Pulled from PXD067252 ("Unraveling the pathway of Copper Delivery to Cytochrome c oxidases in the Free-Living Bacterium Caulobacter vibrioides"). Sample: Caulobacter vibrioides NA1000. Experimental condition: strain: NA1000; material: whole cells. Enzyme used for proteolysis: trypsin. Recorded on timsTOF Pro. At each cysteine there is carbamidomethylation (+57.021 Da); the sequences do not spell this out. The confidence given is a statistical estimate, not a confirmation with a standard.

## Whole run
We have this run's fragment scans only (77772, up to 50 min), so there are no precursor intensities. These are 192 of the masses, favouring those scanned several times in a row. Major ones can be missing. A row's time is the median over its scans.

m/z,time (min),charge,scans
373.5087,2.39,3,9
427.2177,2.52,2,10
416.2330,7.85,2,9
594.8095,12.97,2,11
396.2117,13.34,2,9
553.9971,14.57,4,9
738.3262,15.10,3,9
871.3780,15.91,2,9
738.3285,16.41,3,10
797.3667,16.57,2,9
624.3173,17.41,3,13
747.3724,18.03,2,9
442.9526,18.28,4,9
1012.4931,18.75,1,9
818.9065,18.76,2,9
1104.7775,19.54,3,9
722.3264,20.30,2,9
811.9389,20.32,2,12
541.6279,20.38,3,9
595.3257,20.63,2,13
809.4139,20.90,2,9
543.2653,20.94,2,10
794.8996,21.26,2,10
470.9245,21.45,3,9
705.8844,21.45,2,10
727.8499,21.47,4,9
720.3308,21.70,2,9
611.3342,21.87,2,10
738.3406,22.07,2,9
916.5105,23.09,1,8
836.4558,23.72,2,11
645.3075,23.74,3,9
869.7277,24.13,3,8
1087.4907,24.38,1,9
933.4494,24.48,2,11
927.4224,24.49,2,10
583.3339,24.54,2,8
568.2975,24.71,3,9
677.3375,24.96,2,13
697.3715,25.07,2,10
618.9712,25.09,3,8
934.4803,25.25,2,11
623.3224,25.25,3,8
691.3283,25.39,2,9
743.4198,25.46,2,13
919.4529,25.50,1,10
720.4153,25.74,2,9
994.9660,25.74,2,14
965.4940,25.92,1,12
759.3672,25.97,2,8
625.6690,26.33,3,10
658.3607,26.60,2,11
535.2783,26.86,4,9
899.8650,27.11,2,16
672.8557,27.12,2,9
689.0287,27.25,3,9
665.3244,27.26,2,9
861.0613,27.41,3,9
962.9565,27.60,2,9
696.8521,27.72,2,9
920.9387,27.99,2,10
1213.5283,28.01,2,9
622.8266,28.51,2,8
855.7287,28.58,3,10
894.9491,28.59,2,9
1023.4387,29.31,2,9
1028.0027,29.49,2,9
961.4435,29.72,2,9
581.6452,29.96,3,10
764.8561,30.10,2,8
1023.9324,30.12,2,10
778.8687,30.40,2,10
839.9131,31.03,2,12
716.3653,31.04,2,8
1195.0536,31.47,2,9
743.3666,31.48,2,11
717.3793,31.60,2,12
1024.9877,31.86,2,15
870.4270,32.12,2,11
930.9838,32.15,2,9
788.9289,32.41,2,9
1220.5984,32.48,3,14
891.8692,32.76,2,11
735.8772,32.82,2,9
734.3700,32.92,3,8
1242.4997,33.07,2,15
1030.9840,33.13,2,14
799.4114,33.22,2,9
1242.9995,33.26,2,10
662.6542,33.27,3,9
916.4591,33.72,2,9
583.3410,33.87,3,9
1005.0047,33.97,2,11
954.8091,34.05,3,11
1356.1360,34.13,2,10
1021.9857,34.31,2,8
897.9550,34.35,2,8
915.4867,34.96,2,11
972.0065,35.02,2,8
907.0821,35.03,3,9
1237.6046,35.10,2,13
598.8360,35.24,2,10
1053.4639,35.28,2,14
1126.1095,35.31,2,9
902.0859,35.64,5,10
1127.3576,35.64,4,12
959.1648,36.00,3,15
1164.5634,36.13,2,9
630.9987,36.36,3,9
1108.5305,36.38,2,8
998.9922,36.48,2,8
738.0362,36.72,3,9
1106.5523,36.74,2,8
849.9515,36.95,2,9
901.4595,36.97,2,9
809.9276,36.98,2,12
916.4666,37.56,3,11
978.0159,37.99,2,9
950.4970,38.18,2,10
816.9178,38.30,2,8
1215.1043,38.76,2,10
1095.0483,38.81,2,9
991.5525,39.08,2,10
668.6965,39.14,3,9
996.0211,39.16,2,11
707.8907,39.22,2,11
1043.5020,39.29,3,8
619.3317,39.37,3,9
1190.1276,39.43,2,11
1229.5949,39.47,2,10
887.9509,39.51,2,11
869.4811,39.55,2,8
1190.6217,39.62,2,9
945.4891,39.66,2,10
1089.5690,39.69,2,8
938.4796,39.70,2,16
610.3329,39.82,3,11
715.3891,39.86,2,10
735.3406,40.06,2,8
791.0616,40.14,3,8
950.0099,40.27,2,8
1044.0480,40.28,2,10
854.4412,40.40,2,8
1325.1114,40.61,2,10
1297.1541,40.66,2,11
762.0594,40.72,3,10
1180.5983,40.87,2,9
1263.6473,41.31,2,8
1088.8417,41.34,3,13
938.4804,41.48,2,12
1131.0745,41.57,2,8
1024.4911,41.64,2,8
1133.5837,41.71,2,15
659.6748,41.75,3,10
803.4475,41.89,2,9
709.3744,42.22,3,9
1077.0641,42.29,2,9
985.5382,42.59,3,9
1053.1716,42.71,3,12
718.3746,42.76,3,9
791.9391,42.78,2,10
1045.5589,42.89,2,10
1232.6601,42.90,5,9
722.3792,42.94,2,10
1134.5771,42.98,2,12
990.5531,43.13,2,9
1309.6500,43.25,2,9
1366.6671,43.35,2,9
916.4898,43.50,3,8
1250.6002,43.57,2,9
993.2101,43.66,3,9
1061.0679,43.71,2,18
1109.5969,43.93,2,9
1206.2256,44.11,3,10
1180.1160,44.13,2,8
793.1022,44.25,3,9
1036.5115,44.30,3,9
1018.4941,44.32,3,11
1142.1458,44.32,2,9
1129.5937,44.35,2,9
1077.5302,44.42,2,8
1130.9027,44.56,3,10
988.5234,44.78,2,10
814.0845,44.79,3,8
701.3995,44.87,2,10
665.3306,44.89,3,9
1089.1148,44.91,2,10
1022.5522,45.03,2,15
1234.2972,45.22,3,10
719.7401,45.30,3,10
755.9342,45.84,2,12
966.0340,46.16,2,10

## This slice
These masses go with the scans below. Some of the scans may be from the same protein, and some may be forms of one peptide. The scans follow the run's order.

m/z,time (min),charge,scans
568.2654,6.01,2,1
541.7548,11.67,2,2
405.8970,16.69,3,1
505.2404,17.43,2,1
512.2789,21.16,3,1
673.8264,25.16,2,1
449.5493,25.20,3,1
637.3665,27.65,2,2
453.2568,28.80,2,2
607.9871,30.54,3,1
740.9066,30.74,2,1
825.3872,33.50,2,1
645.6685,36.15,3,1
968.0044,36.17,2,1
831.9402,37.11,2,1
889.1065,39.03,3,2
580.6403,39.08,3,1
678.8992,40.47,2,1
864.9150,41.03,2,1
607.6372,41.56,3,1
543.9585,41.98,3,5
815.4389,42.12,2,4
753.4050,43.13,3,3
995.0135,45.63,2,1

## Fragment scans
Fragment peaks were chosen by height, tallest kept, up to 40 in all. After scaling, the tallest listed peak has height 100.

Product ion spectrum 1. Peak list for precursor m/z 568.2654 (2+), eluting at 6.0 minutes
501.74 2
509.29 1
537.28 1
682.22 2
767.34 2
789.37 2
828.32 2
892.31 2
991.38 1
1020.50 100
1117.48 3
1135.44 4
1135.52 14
Peptide call: DPRPGEHDGR
ID confidence: strong, 90%
Protein: Guanylate kinase (gmk, Q9A7N9)
What each peak is: 501.74 = y9-H2O++; 537.28 = int. PRPGE; 767.34 = y7; 789.37 = b7; 1020.50 = y9; 1135.52 = parent

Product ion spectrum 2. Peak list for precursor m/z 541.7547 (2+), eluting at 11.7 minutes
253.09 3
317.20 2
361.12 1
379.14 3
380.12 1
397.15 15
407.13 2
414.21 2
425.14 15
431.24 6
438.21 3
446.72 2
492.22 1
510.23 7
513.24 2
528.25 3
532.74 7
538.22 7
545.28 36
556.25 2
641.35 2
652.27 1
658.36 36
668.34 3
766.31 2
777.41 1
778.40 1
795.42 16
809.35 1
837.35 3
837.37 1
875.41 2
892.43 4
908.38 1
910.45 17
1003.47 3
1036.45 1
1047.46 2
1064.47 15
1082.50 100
Peptide call: GDDHLNNAAR
ID confidence: very strong, 99%
Protein: Glutamate--tRNA ligase (gltX, Q9A721)
What each peak is: 253.09 = int. DH; 317.20 = y3; 397.15 = a4; 407.13 = b4-H2O; 414.21 = y4-NH3; 425.14 = b4; 431.24 = y4; 446.72 = y8-H2O++; 510.23 = a5; 513.24 = y9++; 528.25 = y5-NH3; 532.74 = parent-H2O++; 538.22 = b5; 545.28 = y5; 652.27 = b6; 658.36 = y6; 766.31 = b7; 795.42 = y7; 809.35 = a8; 837.35 = b8; 892.43 = y8-H2O; 908.38 = b9; 910.45 = y8; 1082.50 = parent

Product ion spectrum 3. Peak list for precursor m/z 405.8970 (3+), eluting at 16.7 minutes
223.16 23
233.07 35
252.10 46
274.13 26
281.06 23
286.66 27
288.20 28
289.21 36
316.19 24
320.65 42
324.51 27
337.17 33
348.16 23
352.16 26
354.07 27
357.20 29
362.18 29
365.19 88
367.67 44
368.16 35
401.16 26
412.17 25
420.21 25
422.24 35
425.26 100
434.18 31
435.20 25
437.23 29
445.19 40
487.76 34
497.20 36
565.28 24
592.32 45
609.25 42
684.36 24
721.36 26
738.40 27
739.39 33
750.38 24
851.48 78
Peptide call: LNHINAQHLR
ID confidence: very strong, 99%
Protein: Glutamate--tRNA ligase (gltX, Q9A721)
What each peak is: 288.20 = y2; 348.16 = b3-NH3; 365.19 = b3; 425.26 = y3; 592.32 = b5; 738.40 = y6; 851.48 = y7

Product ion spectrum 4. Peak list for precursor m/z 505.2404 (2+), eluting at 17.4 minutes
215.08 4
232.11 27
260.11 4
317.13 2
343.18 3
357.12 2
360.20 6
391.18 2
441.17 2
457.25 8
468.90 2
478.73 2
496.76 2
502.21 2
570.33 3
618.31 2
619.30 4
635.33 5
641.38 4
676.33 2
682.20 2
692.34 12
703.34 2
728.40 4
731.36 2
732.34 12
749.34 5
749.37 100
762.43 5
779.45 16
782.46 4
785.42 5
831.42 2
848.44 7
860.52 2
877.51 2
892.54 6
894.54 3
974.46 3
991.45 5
Peptide call: not identified
Some peaks fit a peptide that may have been co-isolated: CVGGQFQGR (2+), giving 260.11 = b2; 360.20 = y3; 635.33 = y5; 692.34 = y6; 749.37 = y7; 848.44 = y8

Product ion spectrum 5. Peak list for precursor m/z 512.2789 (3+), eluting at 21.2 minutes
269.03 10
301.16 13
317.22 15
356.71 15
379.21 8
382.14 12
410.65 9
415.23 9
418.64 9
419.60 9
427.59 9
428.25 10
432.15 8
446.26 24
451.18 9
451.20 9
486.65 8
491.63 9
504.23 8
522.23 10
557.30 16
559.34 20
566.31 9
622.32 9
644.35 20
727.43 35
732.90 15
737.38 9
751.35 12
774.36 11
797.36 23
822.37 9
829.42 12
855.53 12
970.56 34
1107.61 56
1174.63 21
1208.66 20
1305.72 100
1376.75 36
Peptide call: ASAPTHDKPALEGLK
ID confidence: very strong, 99%
Protein: Cell wall hydrolase family protein (CCNA_03062, A0A0H3CDU3)
What each peak is: 317.22 = y3; 428.25 = y4-H2O; 446.26 = y4; 559.34 = y5; 644.35 = y12-H2O++; 727.43 = y7; 855.53 = y8; 970.56 = y9; 1107.61 = y10; 1208.66 = y11; 1305.72 = y12; 1376.75 = y13

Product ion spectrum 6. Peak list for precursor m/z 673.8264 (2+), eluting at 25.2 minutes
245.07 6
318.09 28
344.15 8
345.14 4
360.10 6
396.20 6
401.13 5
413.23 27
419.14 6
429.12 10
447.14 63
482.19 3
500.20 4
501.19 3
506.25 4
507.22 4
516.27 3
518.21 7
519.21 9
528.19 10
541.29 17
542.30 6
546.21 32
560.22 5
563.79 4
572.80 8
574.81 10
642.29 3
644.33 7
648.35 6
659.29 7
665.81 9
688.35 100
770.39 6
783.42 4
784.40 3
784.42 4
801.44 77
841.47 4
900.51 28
Peptide call: SDDEVIFQHTR
ID confidence: strong, 90%
Protein: Glutamate--tRNA ligase (gltX, Q9A721)
What each peak is: 318.09 = b3; 344.15 = int. DEV; 396.20 = y3-NH3; 413.23 = y3; 419.14 = a4; 429.12 = b4-H2O; 447.14 = b4; 518.21 = a5; 528.19 = b5-H2O; 541.29 = y4; 546.21 = b5; 563.79 = y9-H2O++; 572.80 = y9++; 659.29 = b6; 688.35 = y5; 783.42 = y6-H2O; 801.44 = y6; 900.51 = y7

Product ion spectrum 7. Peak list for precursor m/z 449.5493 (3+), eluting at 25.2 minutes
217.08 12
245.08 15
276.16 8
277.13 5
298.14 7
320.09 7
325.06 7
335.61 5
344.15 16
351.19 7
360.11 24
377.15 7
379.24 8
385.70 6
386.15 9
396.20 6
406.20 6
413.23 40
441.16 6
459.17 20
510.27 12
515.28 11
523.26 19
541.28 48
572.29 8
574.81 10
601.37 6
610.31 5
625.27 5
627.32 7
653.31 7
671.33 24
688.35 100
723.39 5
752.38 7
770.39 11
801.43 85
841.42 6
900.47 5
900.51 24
Same neutral mass as scan 6, at another charge and at about the same time. Shared peaks include that scan's y3, y4, y5, y6 and y7.
Peptide call: SDDEVIFQHTR
ID confidence: very strong, 99%
Protein: Glutamate--tRNA ligase (gltX, Q9A721)
What each peak is: 245.08 = int. DE; 344.15 = int. DEV; 413.23 = y3; 459.17 = int. DDEV; 515.28 = y8++; 541.28 = y4; 671.33 = y5-NH3; 688.35 = y5; 801.43 = y6; 900.51 = y7

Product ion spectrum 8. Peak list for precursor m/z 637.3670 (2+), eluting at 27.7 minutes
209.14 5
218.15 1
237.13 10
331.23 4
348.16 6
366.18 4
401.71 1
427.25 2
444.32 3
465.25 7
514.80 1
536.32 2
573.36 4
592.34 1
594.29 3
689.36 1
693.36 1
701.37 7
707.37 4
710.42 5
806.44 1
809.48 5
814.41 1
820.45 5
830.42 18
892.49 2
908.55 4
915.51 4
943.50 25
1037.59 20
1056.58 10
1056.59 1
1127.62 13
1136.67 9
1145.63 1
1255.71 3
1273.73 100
Peptide call: HVEVVHELLAK
ID confidence: very strong, 99%
Protein: Glutamate--tRNA ligase (gltX, Q9A721)
What each peak is: 209.14 = a2; 218.15 = y2; 237.13 = b2; 331.23 = y3; 348.16 = b3-H2O; 366.18 = b3; 427.25 = int. VEVV; 444.32 = y4; 465.25 = b4; 573.36 = y5; 701.37 = b6; 710.42 = y6; 809.48 = y7; 830.42 = b7; 908.55 = y8; 943.50 = b8; 1037.59 = y9; 1056.58 = b9; 1127.62 = b10; 1136.67 = y10; 1273.73 = parent

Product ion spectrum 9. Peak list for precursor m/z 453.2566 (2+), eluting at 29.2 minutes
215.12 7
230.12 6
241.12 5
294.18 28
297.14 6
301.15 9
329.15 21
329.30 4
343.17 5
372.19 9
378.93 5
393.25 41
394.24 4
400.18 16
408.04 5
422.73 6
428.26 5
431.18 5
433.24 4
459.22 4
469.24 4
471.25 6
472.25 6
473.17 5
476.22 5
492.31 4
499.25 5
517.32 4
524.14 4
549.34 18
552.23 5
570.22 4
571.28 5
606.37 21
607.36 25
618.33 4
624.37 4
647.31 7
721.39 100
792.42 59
Peptide call: LADGGVVFK
ID confidence: very strong, 99%
Protein: Glutamate synthase (NADPH) small chain GltD (gltD, A0A0H3CCY2)
What each peak is: 294.18 = y2; 329.15 = int. DGGV; 393.25 = y3; 492.31 = y4; 549.34 = y5; 721.39 = y7; 792.42 = y8

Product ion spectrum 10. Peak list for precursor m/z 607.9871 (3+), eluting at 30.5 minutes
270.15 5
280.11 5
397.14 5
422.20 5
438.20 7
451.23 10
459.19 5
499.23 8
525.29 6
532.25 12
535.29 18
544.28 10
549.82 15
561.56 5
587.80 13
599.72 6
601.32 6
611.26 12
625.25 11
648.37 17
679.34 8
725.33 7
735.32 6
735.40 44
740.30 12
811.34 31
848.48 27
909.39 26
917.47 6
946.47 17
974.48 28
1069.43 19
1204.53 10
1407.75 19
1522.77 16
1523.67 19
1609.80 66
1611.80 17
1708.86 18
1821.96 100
Peptide call: LVSDHGDLHLSISATTR
ID confidence: very strong, 99%
Protein: Guanylate kinase (gmk, Q9A7N9)
What each peak is: 535.29 = y5; 544.28 = b10++; 549.82 = y10++; 587.80 = b11++; 648.37 = y6; 735.40 = y7; 848.48 = y8; 946.47 = a9; 974.48 = b9; 1407.75 = y13; 1522.77 = y14; 1609.80 = y15; 1708.86 = y16; 1821.96 = parent

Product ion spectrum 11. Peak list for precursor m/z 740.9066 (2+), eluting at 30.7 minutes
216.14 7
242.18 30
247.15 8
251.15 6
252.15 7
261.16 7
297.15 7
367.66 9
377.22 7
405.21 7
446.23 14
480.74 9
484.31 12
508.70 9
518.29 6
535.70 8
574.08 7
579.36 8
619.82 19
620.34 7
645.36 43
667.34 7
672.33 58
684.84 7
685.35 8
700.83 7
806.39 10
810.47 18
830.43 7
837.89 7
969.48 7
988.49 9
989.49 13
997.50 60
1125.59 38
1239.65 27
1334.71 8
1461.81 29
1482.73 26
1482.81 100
Peptide call: EILKPLDPEAEAR
ID confidence: strong, 90%
Protein: tRNA dimethylallyltransferase (miaA, B8GXU1)
What each peak is: 446.23 = y4; 484.31 = b4; 518.29 = b9++; 672.33 = y6; 997.50 = y9; 1125.59 = y10

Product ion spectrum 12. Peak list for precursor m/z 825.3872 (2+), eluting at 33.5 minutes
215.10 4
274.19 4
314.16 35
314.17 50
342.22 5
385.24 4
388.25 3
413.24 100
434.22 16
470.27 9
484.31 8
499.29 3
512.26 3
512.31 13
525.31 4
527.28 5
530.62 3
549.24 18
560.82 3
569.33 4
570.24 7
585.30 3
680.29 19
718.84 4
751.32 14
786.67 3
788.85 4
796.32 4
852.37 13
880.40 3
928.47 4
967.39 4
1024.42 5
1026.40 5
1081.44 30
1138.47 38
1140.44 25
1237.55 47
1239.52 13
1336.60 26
Peptide call: DVVVVGGGDTAMDCVR
ID confidence: very strong, 99%
Protein: Glutamate synthase (NADPH) small chain GltD (gltD, A0A0H3CCY2)
What each peak is: 215.10 = b2; 274.19 = y2; 314.17 = b3; 385.24 = a4; 413.24 = b4; 434.22 = y3; 484.31 = a5; 512.31 = b5; 549.24 = y4; 569.33 = b6; 680.29 = y5; 751.32 = y6; 852.37 = y7; 967.39 = y8; 1024.42 = y9; 1081.44 = y10; 1138.47 = y11; 1237.55 = y12; 1336.60 = y13

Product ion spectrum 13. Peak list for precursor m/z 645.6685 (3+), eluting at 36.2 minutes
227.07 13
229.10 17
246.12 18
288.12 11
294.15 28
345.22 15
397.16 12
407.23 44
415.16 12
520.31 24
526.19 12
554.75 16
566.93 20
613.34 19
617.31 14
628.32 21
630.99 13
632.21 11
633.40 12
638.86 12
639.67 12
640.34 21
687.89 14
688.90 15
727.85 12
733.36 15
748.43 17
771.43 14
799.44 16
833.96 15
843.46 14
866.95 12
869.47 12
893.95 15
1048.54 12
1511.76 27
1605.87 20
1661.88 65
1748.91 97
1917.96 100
Peptide call: WSGTEVKVDGQDLLIM[Oxidation]K
ID confidence: very strong, 99%
Protein: Co-chaperonin GroES (groES, B8H164)
What each peak is: 246.12 = a2; 288.12 = int. GTE; 294.15 = y2; 407.23 = y3; 520.31 = y4; 633.40 = y5; 639.67 = parent-H2O+++; 687.89 = y12++; 748.43 = y6; 1048.54 = y9; 1511.76 = b14-NH3; 1661.88 = y15; 1748.91 = y16

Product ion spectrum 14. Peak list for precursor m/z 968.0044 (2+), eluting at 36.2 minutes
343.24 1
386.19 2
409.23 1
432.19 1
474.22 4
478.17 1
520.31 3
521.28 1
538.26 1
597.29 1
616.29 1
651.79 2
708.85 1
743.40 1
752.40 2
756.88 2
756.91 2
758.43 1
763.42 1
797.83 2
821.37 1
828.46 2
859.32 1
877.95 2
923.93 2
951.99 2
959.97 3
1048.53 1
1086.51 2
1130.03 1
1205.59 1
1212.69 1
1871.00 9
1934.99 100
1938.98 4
Peptide call: WSGTEVKVDGQDLLIM[Oxidation]K
ID confidence: strong, 90%
Protein: Co-chaperonin GroES (groES, B8H164)
What each peak is: 432.19 = b4; 520.31 = y4; 651.79 = b12++; 743.40 = y13-H2O++; 752.40 = y13++; 1048.53 = y9; 1934.99 = parent

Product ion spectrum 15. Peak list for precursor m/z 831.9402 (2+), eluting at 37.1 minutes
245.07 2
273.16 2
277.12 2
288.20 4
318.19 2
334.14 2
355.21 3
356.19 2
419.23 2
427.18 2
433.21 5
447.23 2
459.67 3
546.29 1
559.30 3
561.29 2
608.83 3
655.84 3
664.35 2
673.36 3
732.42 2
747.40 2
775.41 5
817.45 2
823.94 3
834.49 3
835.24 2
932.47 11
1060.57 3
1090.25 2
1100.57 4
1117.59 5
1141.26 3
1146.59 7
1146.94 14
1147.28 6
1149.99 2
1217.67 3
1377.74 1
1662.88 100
Peptide call: LGFEVGKDATLEDLR
ID confidence: very strong, 99%
Protein: Glutamate synthase (NADPH) small chain GltD (gltD, A0A0H3CCY2)
What each peak is: 288.20 = y2; 318.19 = b3; 419.23 = a4; 433.21 = int. GFEV; 447.23 = b4; 546.29 = b5; 559.30 = y10++; 608.83 = y11++; 664.35 = y12-H2O++; 673.36 = y12++; 775.41 = y14++; 817.45 = y7; 932.47 = y8; 1060.57 = y9; 1100.57 = y10-NH3; 1117.59 = y10; 1662.88 = parent

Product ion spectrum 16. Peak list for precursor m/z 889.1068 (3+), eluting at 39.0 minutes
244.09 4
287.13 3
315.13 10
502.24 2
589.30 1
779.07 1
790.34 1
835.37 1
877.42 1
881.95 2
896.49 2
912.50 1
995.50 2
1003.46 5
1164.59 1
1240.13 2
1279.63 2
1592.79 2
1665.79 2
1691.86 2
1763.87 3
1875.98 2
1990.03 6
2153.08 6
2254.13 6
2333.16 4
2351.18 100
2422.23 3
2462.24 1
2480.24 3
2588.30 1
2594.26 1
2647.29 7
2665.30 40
Peptide call: ADGAPTYNLAVVVDDHDMGVTHVIR
ID confidence: very strong, 99%
Protein: Glutamate--tRNA ligase (gltX, Q9A721)
What each peak is: 244.09 = b3; 287.13 = a4; 315.13 = b4; 589.30 = int. PTYNL; 790.34 = b8; 881.95 = y16++; 912.50 = y8; 995.50 = y18++; 1164.59 = y10; 1240.13 = y23++; 1279.63 = y11; 1592.79 = y14; 1691.86 = y15; 1875.98 = y17; 1990.03 = y18; 2153.08 = y19; 2254.13 = y20; 2333.16 = y21-H2O; 2351.18 = y21; 2422.23 = y22; 2462.24 = y23-NH3; 2594.26 = y24; 2665.30 = parent

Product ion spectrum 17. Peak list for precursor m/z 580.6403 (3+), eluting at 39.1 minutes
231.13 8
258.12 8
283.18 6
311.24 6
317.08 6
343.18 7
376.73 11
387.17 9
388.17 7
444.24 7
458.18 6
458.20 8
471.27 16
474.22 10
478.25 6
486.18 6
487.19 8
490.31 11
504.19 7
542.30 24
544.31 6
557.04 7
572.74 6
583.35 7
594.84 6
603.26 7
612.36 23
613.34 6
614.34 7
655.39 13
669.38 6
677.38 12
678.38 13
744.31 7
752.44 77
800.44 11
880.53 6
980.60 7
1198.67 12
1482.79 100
Peptide call: AWEMGWVKPLAAGPAR
ID confidence: very strong, 99%
Protein: Glutamate synthase (NADPH) small chain GltD (gltD, A0A0H3CCY2)
What each peak is: 258.12 = b2; 376.73 = y8++; 387.17 = b3; 471.27 = y5; 474.22 = int. MGWV; 490.31 = y10++; 504.19 = int. WEMG; 542.30 = y6; 583.35 = y11++; 655.39 = y7; 677.38 = y13++; 752.44 = y8; 880.53 = y9; 1482.79 = y14

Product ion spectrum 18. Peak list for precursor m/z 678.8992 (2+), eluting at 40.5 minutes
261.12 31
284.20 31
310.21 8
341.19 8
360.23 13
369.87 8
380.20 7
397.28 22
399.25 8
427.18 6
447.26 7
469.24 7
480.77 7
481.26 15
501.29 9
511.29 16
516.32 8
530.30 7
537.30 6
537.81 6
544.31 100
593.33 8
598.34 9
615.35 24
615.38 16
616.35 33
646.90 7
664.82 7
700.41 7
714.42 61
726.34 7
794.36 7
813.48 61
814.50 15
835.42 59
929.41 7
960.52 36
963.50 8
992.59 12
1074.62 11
Peptide call: GLLLM[Oxidation]VVAPSGVGK
ID confidence: very strong, 99%
Protein: Guanylate kinase (gmk, Q9A7N9)
What each peak is: 261.12 = int. LM[Oxidation]; 284.20 = b3; 360.23 = y4; 397.28 = b4; 447.26 = y5; 480.77 = y10++; 516.32 = a5; 537.30 = y11++; 537.81 = y11++ 13C; 544.31 = b5; 615.35 = y7; 646.90 = parent-CH4SO++; 714.42 = y8; 813.48 = b8; 960.52 = y10

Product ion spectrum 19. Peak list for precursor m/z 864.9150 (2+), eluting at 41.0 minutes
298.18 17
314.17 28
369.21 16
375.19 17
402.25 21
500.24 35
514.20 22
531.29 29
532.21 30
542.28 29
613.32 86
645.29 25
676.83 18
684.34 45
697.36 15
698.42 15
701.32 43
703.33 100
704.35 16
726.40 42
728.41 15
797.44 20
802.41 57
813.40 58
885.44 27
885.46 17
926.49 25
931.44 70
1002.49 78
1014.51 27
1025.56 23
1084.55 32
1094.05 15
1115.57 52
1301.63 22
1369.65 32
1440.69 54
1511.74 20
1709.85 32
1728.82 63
Peptide call: ELECLAQAIYYEAR
ID confidence: strong, 90%
Protein: Cell wall hydrolase family protein (CCNA_03062, A0A0H3CDU3)
What each peak is: 375.19 = y3; 514.20 = b4-H2O; 532.21 = b4; 645.29 = b5; 701.32 = y5; 885.44 = y7; 1084.55 = y9; 1728.82 = parent
Probably mixed in: LAELDALAEVGDEAGVR (2+), giving 314.17 = b3; 542.28 = b5; 613.32 = b6; 703.33 = y7; 726.40 = b7; 797.44 = b8; 802.41 = y8; 926.49 = b9; 931.44 = y9; 1002.49 = y10; 1115.57 = y11; 1301.63 = y13

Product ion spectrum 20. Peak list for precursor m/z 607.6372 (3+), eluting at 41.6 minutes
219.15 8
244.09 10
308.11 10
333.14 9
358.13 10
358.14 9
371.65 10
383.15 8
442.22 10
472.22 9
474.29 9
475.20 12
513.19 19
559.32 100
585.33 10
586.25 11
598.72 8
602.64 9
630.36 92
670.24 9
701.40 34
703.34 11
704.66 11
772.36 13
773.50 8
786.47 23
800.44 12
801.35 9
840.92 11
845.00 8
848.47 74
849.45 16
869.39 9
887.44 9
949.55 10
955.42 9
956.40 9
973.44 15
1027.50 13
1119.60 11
Peptide call: NQMTNLDGVFAAGDIVR
ID confidence: strong, 90%
Protein: Glutamate synthase (NADPH) small chain GltD (gltD, A0A0H3CCY2)
What each peak is: 244.09 = int. AGD; 475.20 = b4; 559.32 = y5; 630.36 = y6; 701.40 = y7; 848.47 = y8; 955.42 = b9-H2O; 956.40 = b9-NH3; 973.44 = b9; 1119.60 = y11

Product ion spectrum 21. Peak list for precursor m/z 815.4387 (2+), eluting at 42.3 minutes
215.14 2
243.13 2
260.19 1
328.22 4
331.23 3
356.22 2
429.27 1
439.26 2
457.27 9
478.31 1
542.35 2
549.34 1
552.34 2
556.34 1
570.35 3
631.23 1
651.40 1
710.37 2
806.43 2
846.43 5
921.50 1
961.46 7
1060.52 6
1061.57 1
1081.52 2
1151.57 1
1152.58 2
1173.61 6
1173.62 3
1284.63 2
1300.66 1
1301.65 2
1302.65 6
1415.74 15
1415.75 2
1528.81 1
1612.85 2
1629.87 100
Peptide call: TILELVDHCAFALK
ID confidence: very strong, 99%
Protein: Glutamate--tRNA ligase (gltX, Q9A721)
What each peak is: 215.14 = b2; 243.13 = int. LE; 260.19 = y2; 328.22 = b3; 331.23 = y3; 356.22 = int. ILE; 429.27 = a4; 439.26 = b4-H2O; 457.27 = b4; 478.31 = y4; 542.35 = a5; 549.34 = y5; 552.34 = b5-H2O; 570.35 = b5; 651.40 = b6-H2O; 806.43 = parent-H2O++; 846.43 = y7; 921.50 = b8; 961.46 = y8; 1060.52 = y9; 1081.52 = b9; 1152.58 = b10; 1173.61 = y10; 1284.63 = y11-H2O; 1302.65 = y11; 1415.74 = y12; 1528.81 = y13; 1629.87 = parent

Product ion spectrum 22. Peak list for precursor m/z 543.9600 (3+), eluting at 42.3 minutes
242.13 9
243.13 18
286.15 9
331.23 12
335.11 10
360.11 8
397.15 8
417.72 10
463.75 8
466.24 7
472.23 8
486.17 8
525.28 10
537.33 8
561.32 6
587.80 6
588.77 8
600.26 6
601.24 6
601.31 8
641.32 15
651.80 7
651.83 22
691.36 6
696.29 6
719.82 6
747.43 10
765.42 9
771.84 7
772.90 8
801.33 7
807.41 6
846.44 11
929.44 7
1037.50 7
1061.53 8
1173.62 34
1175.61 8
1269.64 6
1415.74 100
The same neutral mass as scan 21, at another charge and at about the same time. Recurring here: scan 21's y3, y7, y10 and y12.
Peptide call: TILELVDHCAFALK
ID confidence: strong, 90%
Protein: Glutamate--tRNA ligase (gltX, Q9A721)
What each peak is: 331.23 = y3; 472.23 = y8-H2O++; 641.32 = b11-H2O++; 651.83 = y11++; 846.44 = y7; 1173.62 = y10; 1415.74 = y12

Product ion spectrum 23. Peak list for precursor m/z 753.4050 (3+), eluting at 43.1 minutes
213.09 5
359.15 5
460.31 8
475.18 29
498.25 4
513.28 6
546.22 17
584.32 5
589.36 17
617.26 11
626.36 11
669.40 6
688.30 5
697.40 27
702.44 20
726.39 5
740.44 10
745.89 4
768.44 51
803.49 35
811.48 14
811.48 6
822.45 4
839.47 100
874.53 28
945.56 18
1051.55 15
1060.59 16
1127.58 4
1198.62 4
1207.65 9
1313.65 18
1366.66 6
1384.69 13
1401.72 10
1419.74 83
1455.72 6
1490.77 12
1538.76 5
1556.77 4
Peptide call: LRDQLAAAPDFDAATLETVLK
ID confidence: very strong, 99%
Protein: Glutamate--tRNA ligase (gltX, Q9A721)
What each peak is: 213.09 = int. PD; 460.31 = y4; 475.18 = int. PDFD; 513.28 = b4; 546.22 = int. PDFDA; 589.36 = y5; 617.26 = int. PDFDAA; 626.36 = b5; 669.40 = a6; 697.40 = b6; 702.44 = y6; 740.44 = a7; 745.89 = y14++; 768.44 = b7; 803.49 = y7; 811.48 = a8; 822.45 = b8-NH3; 839.47 = b8; 874.53 = y8; 945.56 = y9; 1051.55 = b10; 1060.59 = y10; 1198.62 = b11; 1207.65 = y11; 1313.65 = b12; 1384.69 = b13; 1401.72 = y13-H2O; 1419.74 = y13; 1455.72 = b14; 1490.77 = y14; 1538.76 = b15-H2O; 1556.77 = b15

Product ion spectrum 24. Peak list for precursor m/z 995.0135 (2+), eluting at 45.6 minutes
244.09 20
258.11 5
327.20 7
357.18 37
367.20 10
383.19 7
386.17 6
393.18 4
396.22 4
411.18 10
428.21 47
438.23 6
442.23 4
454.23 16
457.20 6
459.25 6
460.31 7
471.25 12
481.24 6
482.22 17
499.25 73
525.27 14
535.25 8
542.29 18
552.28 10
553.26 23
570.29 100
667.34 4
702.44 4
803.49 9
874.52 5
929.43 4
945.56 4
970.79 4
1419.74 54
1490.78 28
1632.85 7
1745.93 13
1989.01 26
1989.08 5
Against scan 23, this peptide measures about 269.18 Da lighter. The peaks in common include scan 23's y4, y6, y7, y8, y9, y13 and y14. Moved by the same mass: scan 23's b4 to 244.09 (b2 here), b5 to 357.18 (b3 here), b6 to 428.21 (b4 here), b7 to 499.25 (b5 here), b8 to 570.29 (b6 here).
Peptide call: DQLAAAPDFDAATLETVLK
ID confidence: very strong, 99%
Protein: Glutamate--tRNA ligase (gltX, Q9A721)
What each peak is: 244.09 = b2; 258.11 = int. DAA; 327.20 = int. LAAA; 357.18 = b3; 411.18 = b4-NH3; 428.21 = b4; 460.31 = y4; 471.25 = a5; 481.24 = b5-H2O; 482.22 = b5-NH3; 499.25 = b5; 542.29 = a6; 552.28 = b6-H2O; 553.26 = b6-NH3; 570.29 = b6; 667.34 = b7; 702.44 = y6; 803.49 = y7; 874.52 = y8; 929.43 = b9; 945.56 = y9; 1419.74 = y13; 1490.78 = y14; 1632.85 = y16; 1745.93 = y17; 1989.01 = parent

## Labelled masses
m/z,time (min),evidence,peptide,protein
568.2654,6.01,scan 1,DPRPGEHDGR,gmk
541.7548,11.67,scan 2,GDDHLNNAAR,gltX
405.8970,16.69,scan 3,LNHINAQHLR,gltX
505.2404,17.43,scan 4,not assigned,-
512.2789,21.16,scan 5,ASAPTHDKPALEGLK,Cell wall hydrolase family protein (A0A0H3CDU3)
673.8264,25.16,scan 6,SDDEVIFQHTR,gltX
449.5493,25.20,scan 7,SDDEVIFQHTR,gltX
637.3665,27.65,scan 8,HVEVVHELLAK,gltX
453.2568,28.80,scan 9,LADGGVVFK,gltD
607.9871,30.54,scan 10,LVSDHGDLHLSISATTR,gmk
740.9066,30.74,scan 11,EILKPLDPEAEAR,miaA
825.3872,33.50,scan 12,DVVVVGGGDTAMDCVR,gltD
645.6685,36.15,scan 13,WSGTEVKVDGQDLLIM[Oxidation]K,groES
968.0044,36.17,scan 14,WSGTEVKVDGQDLLIM[Oxidation]K,groES
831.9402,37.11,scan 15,LGFEVGKDATLEDLR,gltD
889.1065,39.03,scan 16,ADGAPTYNLAVVVDDHDMGVTHVIR,gltX
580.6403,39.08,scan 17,AWEMGWVKPLAAGPAR,gltD
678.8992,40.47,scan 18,GLLLM[Oxidation]VVAPSGVGK,gmk
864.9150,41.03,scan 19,ELECLAQAIYYEAR,Cell wall hydrolase family protein (A0A0H3CDU3)
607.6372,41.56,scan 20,NQMTNLDGVFAAGDIVR,gltD
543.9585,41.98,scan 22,TILELVDHCAFALK,gltX
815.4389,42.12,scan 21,TILELVDHCAFALK,gltX
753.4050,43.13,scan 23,LRDQLAAAPDFDAATLETVLK,gltX
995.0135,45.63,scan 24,DQLAAAPDFDAATLETVLK,gltX

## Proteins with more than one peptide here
- Scans 1, 10 and 18: 3 peptides of Guanylate kinase (gmk, Q9A7N9). These scans cover residues 10-23 and 30-56 of its 213 residues.
- Scans 2, 3, 6, 7, 8, 16, 21, 22, 23 and 24: 8 peptides of Glutamate--tRNA ligase (gltX, Q9A721). These scans cover residues 74-84, 88-98, 178-212, 306-315, 358-371 and 396-416 of its 470 residues.
- Scans 5 and 19: 2 peptides of Cell wall hydrolase family protein (CCNA_03062, A0A0H3CDU3). These scans cover residues 150-163 and 345-359 of its 370 residues.
- Scans 9, 12, 15, 17 and 20: 5 peptides of Glutamate synthase (NADPH) small chain GltD (gltD, A0A0H3CCY2). These scans cover residues 131-146, 207-230, 291-306 and 430-446 of its 481 residues.